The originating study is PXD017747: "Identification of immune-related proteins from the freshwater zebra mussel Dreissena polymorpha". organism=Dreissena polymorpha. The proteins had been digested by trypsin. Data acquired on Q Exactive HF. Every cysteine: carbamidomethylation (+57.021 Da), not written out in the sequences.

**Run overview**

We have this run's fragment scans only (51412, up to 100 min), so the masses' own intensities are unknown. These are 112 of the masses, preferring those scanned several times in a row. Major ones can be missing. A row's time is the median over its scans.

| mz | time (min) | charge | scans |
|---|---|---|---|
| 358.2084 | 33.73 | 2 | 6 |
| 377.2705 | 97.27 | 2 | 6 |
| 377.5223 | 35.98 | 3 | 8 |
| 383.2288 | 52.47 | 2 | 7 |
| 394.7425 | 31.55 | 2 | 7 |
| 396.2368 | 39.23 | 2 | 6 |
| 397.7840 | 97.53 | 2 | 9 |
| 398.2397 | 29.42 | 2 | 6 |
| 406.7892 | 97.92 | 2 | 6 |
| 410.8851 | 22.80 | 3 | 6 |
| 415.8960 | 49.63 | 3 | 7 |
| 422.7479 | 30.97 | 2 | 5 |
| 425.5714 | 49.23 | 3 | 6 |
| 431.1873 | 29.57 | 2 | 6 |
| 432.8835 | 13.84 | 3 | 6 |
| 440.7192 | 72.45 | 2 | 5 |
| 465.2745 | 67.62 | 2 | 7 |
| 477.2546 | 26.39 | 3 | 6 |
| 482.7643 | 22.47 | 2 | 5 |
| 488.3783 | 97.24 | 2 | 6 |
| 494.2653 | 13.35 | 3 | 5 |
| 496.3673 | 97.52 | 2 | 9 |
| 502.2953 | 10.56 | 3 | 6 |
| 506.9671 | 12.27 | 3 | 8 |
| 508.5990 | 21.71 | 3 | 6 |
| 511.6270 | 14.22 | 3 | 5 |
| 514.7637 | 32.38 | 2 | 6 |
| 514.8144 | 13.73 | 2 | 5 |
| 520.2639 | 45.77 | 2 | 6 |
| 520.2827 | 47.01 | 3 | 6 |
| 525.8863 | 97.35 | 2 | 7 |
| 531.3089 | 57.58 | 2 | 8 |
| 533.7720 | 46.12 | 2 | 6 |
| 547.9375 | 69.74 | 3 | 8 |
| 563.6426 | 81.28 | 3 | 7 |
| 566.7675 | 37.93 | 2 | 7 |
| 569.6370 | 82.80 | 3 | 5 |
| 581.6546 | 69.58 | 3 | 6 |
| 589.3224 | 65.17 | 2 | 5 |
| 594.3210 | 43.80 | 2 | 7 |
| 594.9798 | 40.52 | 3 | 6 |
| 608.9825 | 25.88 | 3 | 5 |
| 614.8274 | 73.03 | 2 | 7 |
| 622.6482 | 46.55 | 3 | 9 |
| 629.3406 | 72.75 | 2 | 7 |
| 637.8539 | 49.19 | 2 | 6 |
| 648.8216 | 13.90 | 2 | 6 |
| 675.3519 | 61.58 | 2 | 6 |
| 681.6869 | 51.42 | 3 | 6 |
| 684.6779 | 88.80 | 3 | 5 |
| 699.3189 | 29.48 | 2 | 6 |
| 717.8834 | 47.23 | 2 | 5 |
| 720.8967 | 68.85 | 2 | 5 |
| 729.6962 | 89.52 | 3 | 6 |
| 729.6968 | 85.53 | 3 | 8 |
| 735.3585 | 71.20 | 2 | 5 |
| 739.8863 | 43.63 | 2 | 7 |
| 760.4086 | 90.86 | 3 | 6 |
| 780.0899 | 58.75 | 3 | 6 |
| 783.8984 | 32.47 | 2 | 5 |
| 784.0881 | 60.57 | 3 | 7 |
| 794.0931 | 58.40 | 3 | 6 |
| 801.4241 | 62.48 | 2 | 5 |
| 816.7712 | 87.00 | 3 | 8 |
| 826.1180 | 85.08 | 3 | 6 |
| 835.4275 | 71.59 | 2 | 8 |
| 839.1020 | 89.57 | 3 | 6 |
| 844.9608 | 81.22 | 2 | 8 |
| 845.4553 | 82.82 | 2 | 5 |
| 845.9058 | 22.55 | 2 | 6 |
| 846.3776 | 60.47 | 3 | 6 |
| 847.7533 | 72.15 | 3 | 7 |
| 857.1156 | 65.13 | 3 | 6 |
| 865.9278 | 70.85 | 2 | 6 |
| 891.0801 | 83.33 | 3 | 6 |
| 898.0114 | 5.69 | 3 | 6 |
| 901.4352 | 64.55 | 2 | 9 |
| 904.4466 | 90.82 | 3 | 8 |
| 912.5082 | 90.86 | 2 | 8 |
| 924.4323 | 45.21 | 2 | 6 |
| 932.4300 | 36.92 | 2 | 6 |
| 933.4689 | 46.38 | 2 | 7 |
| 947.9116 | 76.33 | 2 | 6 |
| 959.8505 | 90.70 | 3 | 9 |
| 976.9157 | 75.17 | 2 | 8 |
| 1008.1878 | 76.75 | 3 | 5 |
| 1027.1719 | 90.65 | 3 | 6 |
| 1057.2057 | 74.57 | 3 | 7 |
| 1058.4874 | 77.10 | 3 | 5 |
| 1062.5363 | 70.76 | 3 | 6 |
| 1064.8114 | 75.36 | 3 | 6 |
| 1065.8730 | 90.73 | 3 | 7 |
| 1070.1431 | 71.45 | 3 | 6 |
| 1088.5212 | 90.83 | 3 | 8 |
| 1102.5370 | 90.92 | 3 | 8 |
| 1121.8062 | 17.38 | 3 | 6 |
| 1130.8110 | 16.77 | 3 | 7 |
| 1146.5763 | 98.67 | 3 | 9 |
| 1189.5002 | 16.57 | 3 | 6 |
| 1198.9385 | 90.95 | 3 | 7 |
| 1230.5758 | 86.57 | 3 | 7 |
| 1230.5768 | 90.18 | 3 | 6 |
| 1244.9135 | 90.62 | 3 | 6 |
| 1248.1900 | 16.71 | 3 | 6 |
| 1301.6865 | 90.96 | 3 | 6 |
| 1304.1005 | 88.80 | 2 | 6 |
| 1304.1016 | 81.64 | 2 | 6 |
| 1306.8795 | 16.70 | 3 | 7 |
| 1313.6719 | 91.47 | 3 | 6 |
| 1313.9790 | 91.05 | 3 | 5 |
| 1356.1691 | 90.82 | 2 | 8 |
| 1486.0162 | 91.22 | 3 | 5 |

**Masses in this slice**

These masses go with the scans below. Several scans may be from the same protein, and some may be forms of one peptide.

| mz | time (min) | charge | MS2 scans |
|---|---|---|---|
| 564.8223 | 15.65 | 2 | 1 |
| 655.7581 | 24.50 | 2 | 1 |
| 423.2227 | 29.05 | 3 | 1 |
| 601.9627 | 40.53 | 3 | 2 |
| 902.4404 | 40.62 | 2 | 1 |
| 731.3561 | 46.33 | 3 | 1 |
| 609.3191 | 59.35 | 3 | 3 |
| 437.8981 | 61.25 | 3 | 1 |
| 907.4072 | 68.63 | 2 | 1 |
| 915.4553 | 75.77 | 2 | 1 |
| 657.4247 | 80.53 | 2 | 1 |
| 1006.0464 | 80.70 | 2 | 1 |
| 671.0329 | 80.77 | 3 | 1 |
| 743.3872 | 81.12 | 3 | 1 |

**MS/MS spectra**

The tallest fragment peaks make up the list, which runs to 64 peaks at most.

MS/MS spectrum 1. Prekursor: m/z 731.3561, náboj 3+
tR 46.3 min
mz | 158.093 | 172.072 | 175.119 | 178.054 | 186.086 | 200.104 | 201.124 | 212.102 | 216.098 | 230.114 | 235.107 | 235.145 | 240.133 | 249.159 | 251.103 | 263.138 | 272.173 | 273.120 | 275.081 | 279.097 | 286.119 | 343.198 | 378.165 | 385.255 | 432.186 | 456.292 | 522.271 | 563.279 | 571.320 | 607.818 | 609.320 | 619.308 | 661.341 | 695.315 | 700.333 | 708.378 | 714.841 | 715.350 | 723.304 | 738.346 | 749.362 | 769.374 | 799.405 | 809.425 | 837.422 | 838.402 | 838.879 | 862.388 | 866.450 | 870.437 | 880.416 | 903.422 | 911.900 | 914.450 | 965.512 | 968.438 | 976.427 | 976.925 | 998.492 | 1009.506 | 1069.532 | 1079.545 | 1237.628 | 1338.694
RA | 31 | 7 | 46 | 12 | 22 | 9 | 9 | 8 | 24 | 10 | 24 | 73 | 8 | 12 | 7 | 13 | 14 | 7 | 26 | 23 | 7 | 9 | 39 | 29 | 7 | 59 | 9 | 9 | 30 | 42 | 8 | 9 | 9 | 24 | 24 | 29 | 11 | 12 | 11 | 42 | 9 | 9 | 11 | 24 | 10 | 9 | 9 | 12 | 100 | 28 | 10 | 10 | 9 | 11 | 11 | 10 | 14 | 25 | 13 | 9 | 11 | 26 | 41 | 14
Candidates:
1. VYDFNTNTGTNVGTHDAPIR | fairly high
Peak annotations:
158.09 y1-NH3
175.12 y1
216.10 int(NT)
235.15 a2
251.10 int(YD-CO)
263.14 b2
273.12 int(NTG)
279.10 int(YD)
378.17 b3
385.26 y3
456.29 y4
571.32 y5
619.31 y12++
708.38 y6
723.30 b6-NH3
809.43 y7
866.45 y8
965.51 y9
1079.55 y10
1237.63 y12

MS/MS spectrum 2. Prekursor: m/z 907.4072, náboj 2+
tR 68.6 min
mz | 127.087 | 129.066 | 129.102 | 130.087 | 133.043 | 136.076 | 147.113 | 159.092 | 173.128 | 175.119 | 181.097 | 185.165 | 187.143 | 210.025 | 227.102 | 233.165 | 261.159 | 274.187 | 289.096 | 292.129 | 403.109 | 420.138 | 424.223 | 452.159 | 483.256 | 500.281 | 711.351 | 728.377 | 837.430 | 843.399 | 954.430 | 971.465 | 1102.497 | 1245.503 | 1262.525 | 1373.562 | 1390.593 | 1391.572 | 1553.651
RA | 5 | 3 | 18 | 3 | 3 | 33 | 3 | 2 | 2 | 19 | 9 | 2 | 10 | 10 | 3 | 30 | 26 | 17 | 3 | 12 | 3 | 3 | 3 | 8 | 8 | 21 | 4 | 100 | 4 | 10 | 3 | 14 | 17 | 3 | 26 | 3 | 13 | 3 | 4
Candidates:
1. FLYQCMQDPMPEVR | high
Peak annotations:
133.04 imm C(cam)
136.08 imm Y
175.12 y1
227.10 int(PE)
233.17 a2
261.16 b2
274.19 y2
289.10 int(QC)
292.13 int(YQ)
420.14 int(QCM)
424.22 b3
452.16 int(YQC)
483.26 y4-NH3
500.28 y4
711.35 y6-NH3
728.38 y6
843.40 y7
954.43 y8-NH3
971.47 y8
1102.50 y9
1245.50 y10-NH3
1262.53 y10
1373.56 y11-NH3
1390.59 y11
1553.65 y12

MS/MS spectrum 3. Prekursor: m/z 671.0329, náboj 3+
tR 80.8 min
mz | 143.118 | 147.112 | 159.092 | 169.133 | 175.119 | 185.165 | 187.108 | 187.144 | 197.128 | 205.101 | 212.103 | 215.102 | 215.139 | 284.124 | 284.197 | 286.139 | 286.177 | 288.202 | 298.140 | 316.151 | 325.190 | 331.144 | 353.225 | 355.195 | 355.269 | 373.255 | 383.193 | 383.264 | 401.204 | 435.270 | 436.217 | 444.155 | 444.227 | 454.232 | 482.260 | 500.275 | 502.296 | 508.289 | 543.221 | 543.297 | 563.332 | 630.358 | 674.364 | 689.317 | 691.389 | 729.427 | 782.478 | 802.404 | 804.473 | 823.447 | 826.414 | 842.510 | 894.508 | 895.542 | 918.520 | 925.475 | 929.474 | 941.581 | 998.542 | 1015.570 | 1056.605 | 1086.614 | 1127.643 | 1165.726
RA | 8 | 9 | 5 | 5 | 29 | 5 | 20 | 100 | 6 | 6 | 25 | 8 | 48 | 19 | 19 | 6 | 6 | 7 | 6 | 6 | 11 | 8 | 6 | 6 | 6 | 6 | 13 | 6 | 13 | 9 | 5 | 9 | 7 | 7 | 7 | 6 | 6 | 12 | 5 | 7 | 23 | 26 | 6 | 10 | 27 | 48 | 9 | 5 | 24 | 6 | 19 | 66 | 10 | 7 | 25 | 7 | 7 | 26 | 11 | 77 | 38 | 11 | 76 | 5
Candidates:
1. LGLVCPGEVAPNLQQFIR | high
Peak annotations:
143.12 a2
175.12 y1
284.12 int(PGE)
284.20 b3
286.14 int(GEV)
288.20 y2
325.19 int(PNL)
355.27 a4
383.19 int(PGEV)
383.26 b4
435.27 y3
444.16 int(CPGE)
454.23 int(PGEVA)
508.29 y8++
543.30 b5
563.33 y4
674.36 y5-NH3
691.39 y5
804.47 y6
826.41 b8
918.52 y7
925.48 b9
998.54 y8-NH3
1015.57 y8
1086.61 y9

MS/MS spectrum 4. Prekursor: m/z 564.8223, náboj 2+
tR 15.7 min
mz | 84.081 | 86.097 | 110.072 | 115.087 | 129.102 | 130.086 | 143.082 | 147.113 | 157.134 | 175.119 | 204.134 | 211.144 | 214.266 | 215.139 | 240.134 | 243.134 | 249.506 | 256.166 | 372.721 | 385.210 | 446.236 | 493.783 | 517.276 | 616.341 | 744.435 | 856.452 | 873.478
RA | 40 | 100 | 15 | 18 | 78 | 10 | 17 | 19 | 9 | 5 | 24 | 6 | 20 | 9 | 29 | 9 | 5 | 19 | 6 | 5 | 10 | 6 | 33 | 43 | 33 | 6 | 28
Candidates:
1. AAIEKVANQGK | high
Peak annotations:
84.08 imm K-NH3
86.10 imm L/I
115.09 a2
129.10 y1-H2O
130.09 y1-NH3
143.08 b2
147.11 y1
204.13 y2
215.14 int(IE-CO)
243.13 int(IE)
256.17 b3
372.72 y7++
385.21 b4
446.24 y4
493.78 y9++
517.28 y5
616.34 y6
744.44 y7
856.45 y8-NH3
873.48 y8

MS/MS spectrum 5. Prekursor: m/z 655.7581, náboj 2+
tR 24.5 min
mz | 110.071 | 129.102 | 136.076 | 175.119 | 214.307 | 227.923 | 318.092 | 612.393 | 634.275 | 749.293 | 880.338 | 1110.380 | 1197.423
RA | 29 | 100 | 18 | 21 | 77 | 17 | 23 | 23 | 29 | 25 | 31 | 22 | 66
Candidates:
1. ISDDMDNACNR | high
Peak annotations:
175.12 y1
318.09 int(SDD)
634.28 y5
749.29 y6
880.34 y7
1110.38 y9
1197.42 y10

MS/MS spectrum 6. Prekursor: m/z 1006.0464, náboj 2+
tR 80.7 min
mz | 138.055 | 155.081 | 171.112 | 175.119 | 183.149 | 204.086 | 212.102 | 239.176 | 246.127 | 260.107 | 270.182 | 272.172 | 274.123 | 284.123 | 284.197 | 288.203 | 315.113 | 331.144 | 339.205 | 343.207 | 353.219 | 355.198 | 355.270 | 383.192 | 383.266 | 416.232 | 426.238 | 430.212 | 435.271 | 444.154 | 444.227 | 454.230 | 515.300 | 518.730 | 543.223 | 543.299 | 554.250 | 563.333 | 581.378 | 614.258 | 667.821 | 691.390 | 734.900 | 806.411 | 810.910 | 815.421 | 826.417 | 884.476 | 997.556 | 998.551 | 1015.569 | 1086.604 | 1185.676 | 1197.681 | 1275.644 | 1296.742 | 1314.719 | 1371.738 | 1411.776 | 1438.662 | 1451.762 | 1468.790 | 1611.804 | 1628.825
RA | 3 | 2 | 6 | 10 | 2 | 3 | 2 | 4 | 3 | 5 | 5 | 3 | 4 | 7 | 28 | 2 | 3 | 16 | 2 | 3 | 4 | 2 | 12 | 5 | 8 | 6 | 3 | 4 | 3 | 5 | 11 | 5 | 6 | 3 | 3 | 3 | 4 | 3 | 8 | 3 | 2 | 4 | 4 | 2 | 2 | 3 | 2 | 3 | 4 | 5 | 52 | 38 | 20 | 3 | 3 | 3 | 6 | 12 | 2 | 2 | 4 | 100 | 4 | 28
The same neutral mass as scan 3, in a different charge state and at about the same time. Shared peaks include scan 3's b8, y1, y2, y3, y4, y5, y8 and y9.
Candidates:
1. LGLVCPGEVAPNLQQFIR | high
Peak annotations:
155.08 int(PG)
171.11 b2
175.12 y1
212.10 int(PN)
260.11 int(VC)
270.18 int(GLV)
284.12 int(PGE)
284.20 b3
288.20 y2
315.11 int(CPG)
355.27 a4
383.19 int(PGEV)
383.27 b4
430.21 int(GLVC)
435.27 y3
444.15 int(CPGE)
454.23 int(PGEVA)
515.30 a5
543.30 b5
563.33 y4
691.39 y5
734.90 y13++
826.42 b8
998.55 y8-NH3
1015.57 y8
1086.60 y9
1185.68 y10
1314.72 y11
1371.74 y12
1451.76 y13-NH3
1468.79 y13
1611.80 y14-NH3
1628.83 y14

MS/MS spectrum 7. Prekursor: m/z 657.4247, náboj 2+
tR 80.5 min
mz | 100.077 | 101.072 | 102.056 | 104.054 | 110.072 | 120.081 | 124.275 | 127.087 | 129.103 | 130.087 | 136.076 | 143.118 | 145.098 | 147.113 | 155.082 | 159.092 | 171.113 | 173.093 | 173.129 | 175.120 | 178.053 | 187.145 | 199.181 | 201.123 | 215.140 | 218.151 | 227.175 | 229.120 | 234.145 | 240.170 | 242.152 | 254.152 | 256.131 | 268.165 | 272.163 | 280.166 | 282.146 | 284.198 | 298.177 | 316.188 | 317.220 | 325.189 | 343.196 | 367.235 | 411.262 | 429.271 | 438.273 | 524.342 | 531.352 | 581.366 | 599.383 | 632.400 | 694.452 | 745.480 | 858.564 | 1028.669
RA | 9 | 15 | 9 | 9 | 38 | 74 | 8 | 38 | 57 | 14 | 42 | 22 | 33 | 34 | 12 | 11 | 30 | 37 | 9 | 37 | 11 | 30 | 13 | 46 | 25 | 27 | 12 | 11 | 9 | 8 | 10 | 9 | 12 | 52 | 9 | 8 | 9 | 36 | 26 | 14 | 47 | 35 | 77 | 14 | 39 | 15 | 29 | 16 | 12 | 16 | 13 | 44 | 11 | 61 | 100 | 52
Candidates:
1. ATIGILITTIVAK | high
Peak annotations:
129.10 y1-H2O
130.09 y1-NH3
143.12 int(IG-CO)
145.10 a2
147.11 y1
155.08 b2-H2O
171.11 int(IG)
173.09 b2
187.15 int(TI-CO)
199.18 int(IL-CO)
201.12 y2-NH3
215.14 int(TI)
218.15 y2
227.18 int(IL)
254.15 int(TIG-H2O)
268.17 b3-H2O
272.16 int(TIG)
284.20 int(IGI)
298.18 int(ITT-H2O)
316.19 int(ITT)
317.22 y3
325.19 b4-H2O
343.20 b4
429.27 int(LITT)
438.27 b5-H2O
531.35 y5
632.40 y6
745.48 y7
858.56 y8
1028.67 y10

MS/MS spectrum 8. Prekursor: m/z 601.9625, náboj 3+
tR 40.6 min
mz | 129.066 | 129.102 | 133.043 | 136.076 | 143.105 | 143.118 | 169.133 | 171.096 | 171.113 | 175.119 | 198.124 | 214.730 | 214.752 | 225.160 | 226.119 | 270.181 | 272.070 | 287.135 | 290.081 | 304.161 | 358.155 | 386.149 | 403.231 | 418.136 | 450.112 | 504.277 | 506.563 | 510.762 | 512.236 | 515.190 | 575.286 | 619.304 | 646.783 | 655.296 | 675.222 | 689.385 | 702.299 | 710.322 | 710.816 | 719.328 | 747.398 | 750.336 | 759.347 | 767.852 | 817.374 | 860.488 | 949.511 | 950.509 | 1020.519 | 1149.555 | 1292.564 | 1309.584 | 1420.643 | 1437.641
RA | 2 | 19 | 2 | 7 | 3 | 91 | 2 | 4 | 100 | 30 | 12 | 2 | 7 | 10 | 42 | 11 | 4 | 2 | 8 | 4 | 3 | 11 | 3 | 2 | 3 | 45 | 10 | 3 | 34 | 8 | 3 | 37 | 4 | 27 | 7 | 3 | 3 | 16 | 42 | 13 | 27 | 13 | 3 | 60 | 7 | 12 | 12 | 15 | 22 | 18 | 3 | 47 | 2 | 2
Candidates:
1. AVVPQCECLKDTVER | high
Peak annotations:
133.04 imm C(cam)
143.12 a2
171.11 b2
175.12 y1
198.12 int(PQ-CO)
226.12 int(PQ)
270.18 b3
272.07 int(CE-H2O)
287.14 y2-NH3
290.08 int(CE)
304.16 y2
386.15 int(PQC)
403.23 y3
418.14 int(QCE)
450.11 int(CEC)
504.28 y4
510.76 y8++
512.24 y12+++
515.19 int(PQCE)
575.29 y9++
619.30 y5
646.78 y10-NH3++
655.30 y10++
675.22 int(PQCEC)
710.32 y11-H2O++
710.82 y11-NH3++
719.33 y11++
747.40 y6
767.85 y12++
860.49 y7
1020.52 y8
1149.56 y9
1292.56 y10-NH3
1309.58 y10
1437.64 y11

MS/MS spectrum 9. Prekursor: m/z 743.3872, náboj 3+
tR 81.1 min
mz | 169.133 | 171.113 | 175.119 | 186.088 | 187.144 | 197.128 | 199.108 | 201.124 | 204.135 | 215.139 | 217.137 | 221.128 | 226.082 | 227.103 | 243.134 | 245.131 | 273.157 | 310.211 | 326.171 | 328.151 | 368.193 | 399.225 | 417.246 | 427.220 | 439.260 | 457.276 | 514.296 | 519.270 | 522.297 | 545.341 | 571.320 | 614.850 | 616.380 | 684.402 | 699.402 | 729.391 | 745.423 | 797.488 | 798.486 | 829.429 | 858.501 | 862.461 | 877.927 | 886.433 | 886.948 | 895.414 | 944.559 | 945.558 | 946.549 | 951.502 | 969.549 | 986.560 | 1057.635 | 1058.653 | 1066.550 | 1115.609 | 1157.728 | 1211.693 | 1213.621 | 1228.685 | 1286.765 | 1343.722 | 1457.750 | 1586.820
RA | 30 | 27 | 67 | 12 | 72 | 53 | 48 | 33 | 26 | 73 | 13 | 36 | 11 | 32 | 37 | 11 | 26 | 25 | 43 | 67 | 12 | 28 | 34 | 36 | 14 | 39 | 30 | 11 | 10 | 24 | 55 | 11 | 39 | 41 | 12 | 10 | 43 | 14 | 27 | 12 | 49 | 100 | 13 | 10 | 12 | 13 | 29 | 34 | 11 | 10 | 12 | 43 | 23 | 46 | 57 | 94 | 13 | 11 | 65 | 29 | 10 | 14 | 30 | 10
Candidates:
1. LTLENAENDIEQLEAKLER | high
Peak annotations:
175.12 y1
187.14 a2
197.13 b2-H2O
215.14 b2
310.21 b3-H2O
417.25 y3
439.26 b4-H2O
545.34 y4
614.85 y10++
616.38 y5
729.39 y12++
745.42 y6
829.43 y14++
858.50 y7
877.93 y15-NH3++
886.43 y15++
969.55 y8-NH3
986.56 y8
1115.61 y9
1228.69 y10
1343.72 y11
1457.75 y12
1586.82 y13

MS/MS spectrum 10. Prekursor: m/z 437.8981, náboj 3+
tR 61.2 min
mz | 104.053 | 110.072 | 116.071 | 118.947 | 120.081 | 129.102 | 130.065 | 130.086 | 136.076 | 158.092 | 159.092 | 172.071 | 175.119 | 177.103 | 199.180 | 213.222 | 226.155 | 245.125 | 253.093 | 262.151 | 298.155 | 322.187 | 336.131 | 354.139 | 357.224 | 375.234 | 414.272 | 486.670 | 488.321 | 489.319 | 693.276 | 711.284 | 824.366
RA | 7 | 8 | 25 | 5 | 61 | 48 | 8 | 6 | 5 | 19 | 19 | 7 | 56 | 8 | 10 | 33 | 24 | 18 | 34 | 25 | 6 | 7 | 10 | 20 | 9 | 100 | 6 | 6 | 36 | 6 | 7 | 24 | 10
Candidates:
1. DHTWGNLILSR | high
Peak annotations:
110.07 imm H
158.09 y1-NH3
159.09 imm W
172.07 int(GN)
175.12 y1
245.13 y2-NH3
253.09 b2
262.15 y2
336.13 b3-H2O
354.14 b3
357.22 y3-H2O
375.23 y3
488.32 y4
693.28 b6-H2O
711.28 b6
824.37 b7

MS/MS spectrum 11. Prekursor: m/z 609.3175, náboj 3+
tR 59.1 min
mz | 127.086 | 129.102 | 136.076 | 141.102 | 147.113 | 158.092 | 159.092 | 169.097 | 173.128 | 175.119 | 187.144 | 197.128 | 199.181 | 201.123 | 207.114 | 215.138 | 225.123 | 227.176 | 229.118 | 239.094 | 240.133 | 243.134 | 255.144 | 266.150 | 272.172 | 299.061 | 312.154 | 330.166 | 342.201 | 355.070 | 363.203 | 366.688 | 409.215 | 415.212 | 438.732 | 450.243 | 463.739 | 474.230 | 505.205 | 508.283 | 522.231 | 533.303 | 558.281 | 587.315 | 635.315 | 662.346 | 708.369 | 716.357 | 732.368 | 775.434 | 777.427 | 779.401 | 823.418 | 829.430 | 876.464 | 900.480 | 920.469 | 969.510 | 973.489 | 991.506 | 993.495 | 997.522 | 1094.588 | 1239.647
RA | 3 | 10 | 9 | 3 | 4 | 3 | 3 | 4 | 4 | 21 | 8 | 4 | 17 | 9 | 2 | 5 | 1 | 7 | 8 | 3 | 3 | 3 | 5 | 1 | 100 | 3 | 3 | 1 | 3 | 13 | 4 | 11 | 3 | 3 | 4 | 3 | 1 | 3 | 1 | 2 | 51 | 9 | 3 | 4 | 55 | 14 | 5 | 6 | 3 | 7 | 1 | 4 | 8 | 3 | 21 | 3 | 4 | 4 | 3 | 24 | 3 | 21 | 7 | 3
Candidates:
1. RSYDIPPPALELSDPR | high
Peak annotations:
136.08 imm Y
141.10 int(PA-CO)
158.09 y1-NH3
169.10 int(PA)
173.13 int(LS-CO)
175.12 y1
201.12 int(LS)
215.14 int(LE-CO)
225.12 int(LE-H2O)
229.12 int(DI)
243.13 int(LE)
255.14 y2-NH3
266.15 int(PPA)
272.17 y2
312.15 int(ELS-H2O)
330.17 int(ELS)
363.20 int(PPPA)
366.69 b6++
415.21 b7++
463.74 b8++
474.23 y4
505.21 b4-NH3
522.23 b4
587.32 y5
635.32 b5
716.36 y6
732.37 b6
900.48 y8
1094.59 y10
1239.65 b11
Another precursor seems to contribute: LLDTLEGTSLR, charge 2, m/z 609.34; its peaks: b2 227.18, b3 342.20, y5 533.30, y6 662.35, y7 775.43, y9 991.51

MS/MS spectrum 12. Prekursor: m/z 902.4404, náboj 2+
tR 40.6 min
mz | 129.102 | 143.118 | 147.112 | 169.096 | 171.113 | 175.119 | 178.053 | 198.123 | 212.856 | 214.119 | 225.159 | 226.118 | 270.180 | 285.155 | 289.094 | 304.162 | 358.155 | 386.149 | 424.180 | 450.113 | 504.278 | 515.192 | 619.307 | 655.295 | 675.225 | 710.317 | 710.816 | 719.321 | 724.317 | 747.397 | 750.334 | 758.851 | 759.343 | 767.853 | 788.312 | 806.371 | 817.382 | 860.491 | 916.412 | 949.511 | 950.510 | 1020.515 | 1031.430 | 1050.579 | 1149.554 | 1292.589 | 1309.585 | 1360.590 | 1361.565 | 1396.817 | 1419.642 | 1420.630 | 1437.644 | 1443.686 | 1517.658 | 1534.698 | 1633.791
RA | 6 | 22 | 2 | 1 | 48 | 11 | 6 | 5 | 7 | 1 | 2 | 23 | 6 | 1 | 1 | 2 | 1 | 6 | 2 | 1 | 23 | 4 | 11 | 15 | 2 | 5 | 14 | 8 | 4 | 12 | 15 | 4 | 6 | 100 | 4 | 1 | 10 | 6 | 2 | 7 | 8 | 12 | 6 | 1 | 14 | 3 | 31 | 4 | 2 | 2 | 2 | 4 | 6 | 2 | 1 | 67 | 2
The same neutral mass as scan 8, in a different charge state and at about the same time. Shared peaks include that scan's y7, y8, y9, y10, y10++, y11, y11++ and y12++.
Candidates:
1. AVVPQCECLKDTVER | high
Peak annotations:
143.12 a2
171.11 b2
175.12 y1
198.12 int(PQ-CO)
226.12 int(PQ)
270.18 b3
289.09 int(QC)
304.16 y2
386.15 int(PQC)
450.11 int(CEC)
504.28 y4
515.19 int(PQCE)
619.31 y5
655.30 y10++
675.23 int(PQCEC)
710.32 y11-H2O++
710.82 y11-NH3++
719.32 y11++
747.40 y6
758.85 y12-H2O++
759.34 y12-NH3++
767.85 y12++
788.31 int(PQCECL)
806.37 b14-H2O++
817.38 y13++
860.49 y7
1020.52 y8
1149.55 y9
1309.59 y10
1419.64 y11-H2O
1420.63 y11-NH3
1437.64 y11
1517.66 y12-NH3
1534.70 y12

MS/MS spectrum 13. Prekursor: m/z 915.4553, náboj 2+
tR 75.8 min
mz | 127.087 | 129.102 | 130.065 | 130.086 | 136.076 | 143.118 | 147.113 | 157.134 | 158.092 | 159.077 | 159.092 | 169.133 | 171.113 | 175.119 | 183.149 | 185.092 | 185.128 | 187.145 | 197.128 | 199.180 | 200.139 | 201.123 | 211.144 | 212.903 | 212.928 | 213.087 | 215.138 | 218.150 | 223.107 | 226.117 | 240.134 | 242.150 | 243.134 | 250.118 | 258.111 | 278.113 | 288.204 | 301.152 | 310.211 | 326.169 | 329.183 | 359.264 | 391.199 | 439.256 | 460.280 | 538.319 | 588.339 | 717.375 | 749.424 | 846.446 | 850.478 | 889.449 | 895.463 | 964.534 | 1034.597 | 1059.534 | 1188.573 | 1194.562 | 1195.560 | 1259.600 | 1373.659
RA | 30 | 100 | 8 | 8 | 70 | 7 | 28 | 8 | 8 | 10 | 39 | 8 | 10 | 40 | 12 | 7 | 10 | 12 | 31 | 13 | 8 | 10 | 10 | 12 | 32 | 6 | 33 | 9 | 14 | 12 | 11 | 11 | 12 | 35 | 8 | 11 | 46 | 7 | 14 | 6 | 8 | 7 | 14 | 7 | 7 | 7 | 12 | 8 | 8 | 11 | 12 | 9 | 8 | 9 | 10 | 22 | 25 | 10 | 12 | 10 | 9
Against scan 9, this peptide measures about 398.24 Da lighter. Shared peaks include scan 9's b2. Moved by the same mass: scan 9's y9 to 717.38 (y6 here), y13 to 1188.57 (y10 here).
Candidates:
1. LTLENAENDIEQLEAK | fairly high
Peak annotations:
129.10 y1-H2O
130.09 y1-NH3
147.11 y1
187.15 a2
197.13 b2-H2O
200.14 y2-H2O
201.12 y2-NH3
215.14 b2
218.15 y2
310.21 b3-H2O
329.18 y3-H2O
439.26 b4-H2O
460.28 y4
588.34 y5
717.38 y6
1059.53 y9
1188.57 y10
1259.60 y11
1373.66 y12

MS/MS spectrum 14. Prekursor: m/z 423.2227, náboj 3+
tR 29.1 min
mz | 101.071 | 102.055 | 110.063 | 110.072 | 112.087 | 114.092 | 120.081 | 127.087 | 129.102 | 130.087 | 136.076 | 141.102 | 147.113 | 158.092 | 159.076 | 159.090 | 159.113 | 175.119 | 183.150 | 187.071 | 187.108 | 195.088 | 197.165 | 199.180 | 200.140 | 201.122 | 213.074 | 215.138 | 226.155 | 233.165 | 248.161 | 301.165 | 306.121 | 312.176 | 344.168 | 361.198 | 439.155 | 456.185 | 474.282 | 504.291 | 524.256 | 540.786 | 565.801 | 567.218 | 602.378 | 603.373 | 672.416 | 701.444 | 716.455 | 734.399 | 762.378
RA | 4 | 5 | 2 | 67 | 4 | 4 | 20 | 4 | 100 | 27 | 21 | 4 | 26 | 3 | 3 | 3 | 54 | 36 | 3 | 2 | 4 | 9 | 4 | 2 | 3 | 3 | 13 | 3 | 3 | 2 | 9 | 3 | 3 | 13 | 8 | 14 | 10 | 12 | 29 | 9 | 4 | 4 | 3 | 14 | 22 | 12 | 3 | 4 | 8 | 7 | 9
Candidates:
1. HGEDQVKIWR | high
Peak annotations:
101.07 imm Q
102.06 imm E
110.07 imm H
112.09 imm R-NH3
158.09 y1-NH3
159.09 imm W
175.12 y1
195.09 b2
306.12 b3-H2O
344.17 y2-NH3
361.20 y2
439.16 b4
474.28 y3
565.80 y9++
567.22 b5
602.38 y4
701.44 y5

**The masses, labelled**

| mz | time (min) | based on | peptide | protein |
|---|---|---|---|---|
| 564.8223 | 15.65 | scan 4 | AAIEKVANQGK | Phosphoglycerate mutase (A0A9D4ESX3) |
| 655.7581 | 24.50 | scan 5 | ISDDMDNACNR | BAR domain-containing protein (A0A9D4H7X8) |
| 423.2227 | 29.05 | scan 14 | HGEDQVKIWR | Phosphoglycerate mutase (A0A9D4ESX3) |
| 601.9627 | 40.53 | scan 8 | AVVPQCECLKDTVER | Phosphoglycerate mutase (A0A9D4ESX3) |
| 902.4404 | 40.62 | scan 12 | AVVPQCECLKDTVER | Phosphoglycerate mutase (A0A9D4ESX3) |
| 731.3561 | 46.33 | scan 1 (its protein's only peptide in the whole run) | VYDFNTNTGTNVGTHDAPIR | Mitotic checkpoint protein BUB3 (A0A9D4LBI8) (rests on one peptide) |
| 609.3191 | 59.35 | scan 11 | RSYDIPPPALELSDPR | Phosphoglycerate mutase (A0A9D4ESX3) |
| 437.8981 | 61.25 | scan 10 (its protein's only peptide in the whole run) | DHTWGNLILSR | PGAP2-interacting protein (A0A9D4KMJ5) (rests on one peptide) |
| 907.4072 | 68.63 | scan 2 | FLYQCMQDPMPEVR | Importin N-terminal domain-containing protein (A0A9D3Y6T4) |
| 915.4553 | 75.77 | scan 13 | LTLENAENDIEQLEAK | BAR domain-containing protein (A0A9D4H7X8) |
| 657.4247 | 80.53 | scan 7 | ATIGILITTIVAK | Importin N-terminal domain-containing protein (A0A9D3Y6T4) |
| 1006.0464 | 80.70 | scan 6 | LGLVCPGEVAPNLQQFIR | Importin N-terminal domain-containing protein (A0A9D3Y6T4) |
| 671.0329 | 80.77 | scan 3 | LGLVCPGEVAPNLQQFIR | Importin N-terminal domain-containing protein (A0A9D3Y6T4) |
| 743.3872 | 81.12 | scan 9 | LTLENAENDIEQLEAKLER | BAR domain-containing protein (A0A9D4H7X8) |

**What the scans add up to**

- Scans 2, 3, 6 and 7: 3 peptides of Importin N-terminal domain-containing protein (DPMN_081712, A0A9D3Y6T4). These scans cover residues 106-118, 674-687 and 781-798 of its 922 residues.
- Scans 4, 8, 11, 12 and 14: 4 peptides of Phosphoglycerate mutase (DPMN_164016, A0A9D4ESX3). These scans cover residues 108-133, 147-161 and 239-249 of its 251 residues.
- Scans 5, 9 and 13: 3 peptides of BAR domain-containing protein (DPMN_130623, A0A9D4H7X8). These scans cover residues 19-37 and 130-140 of its 248 residues.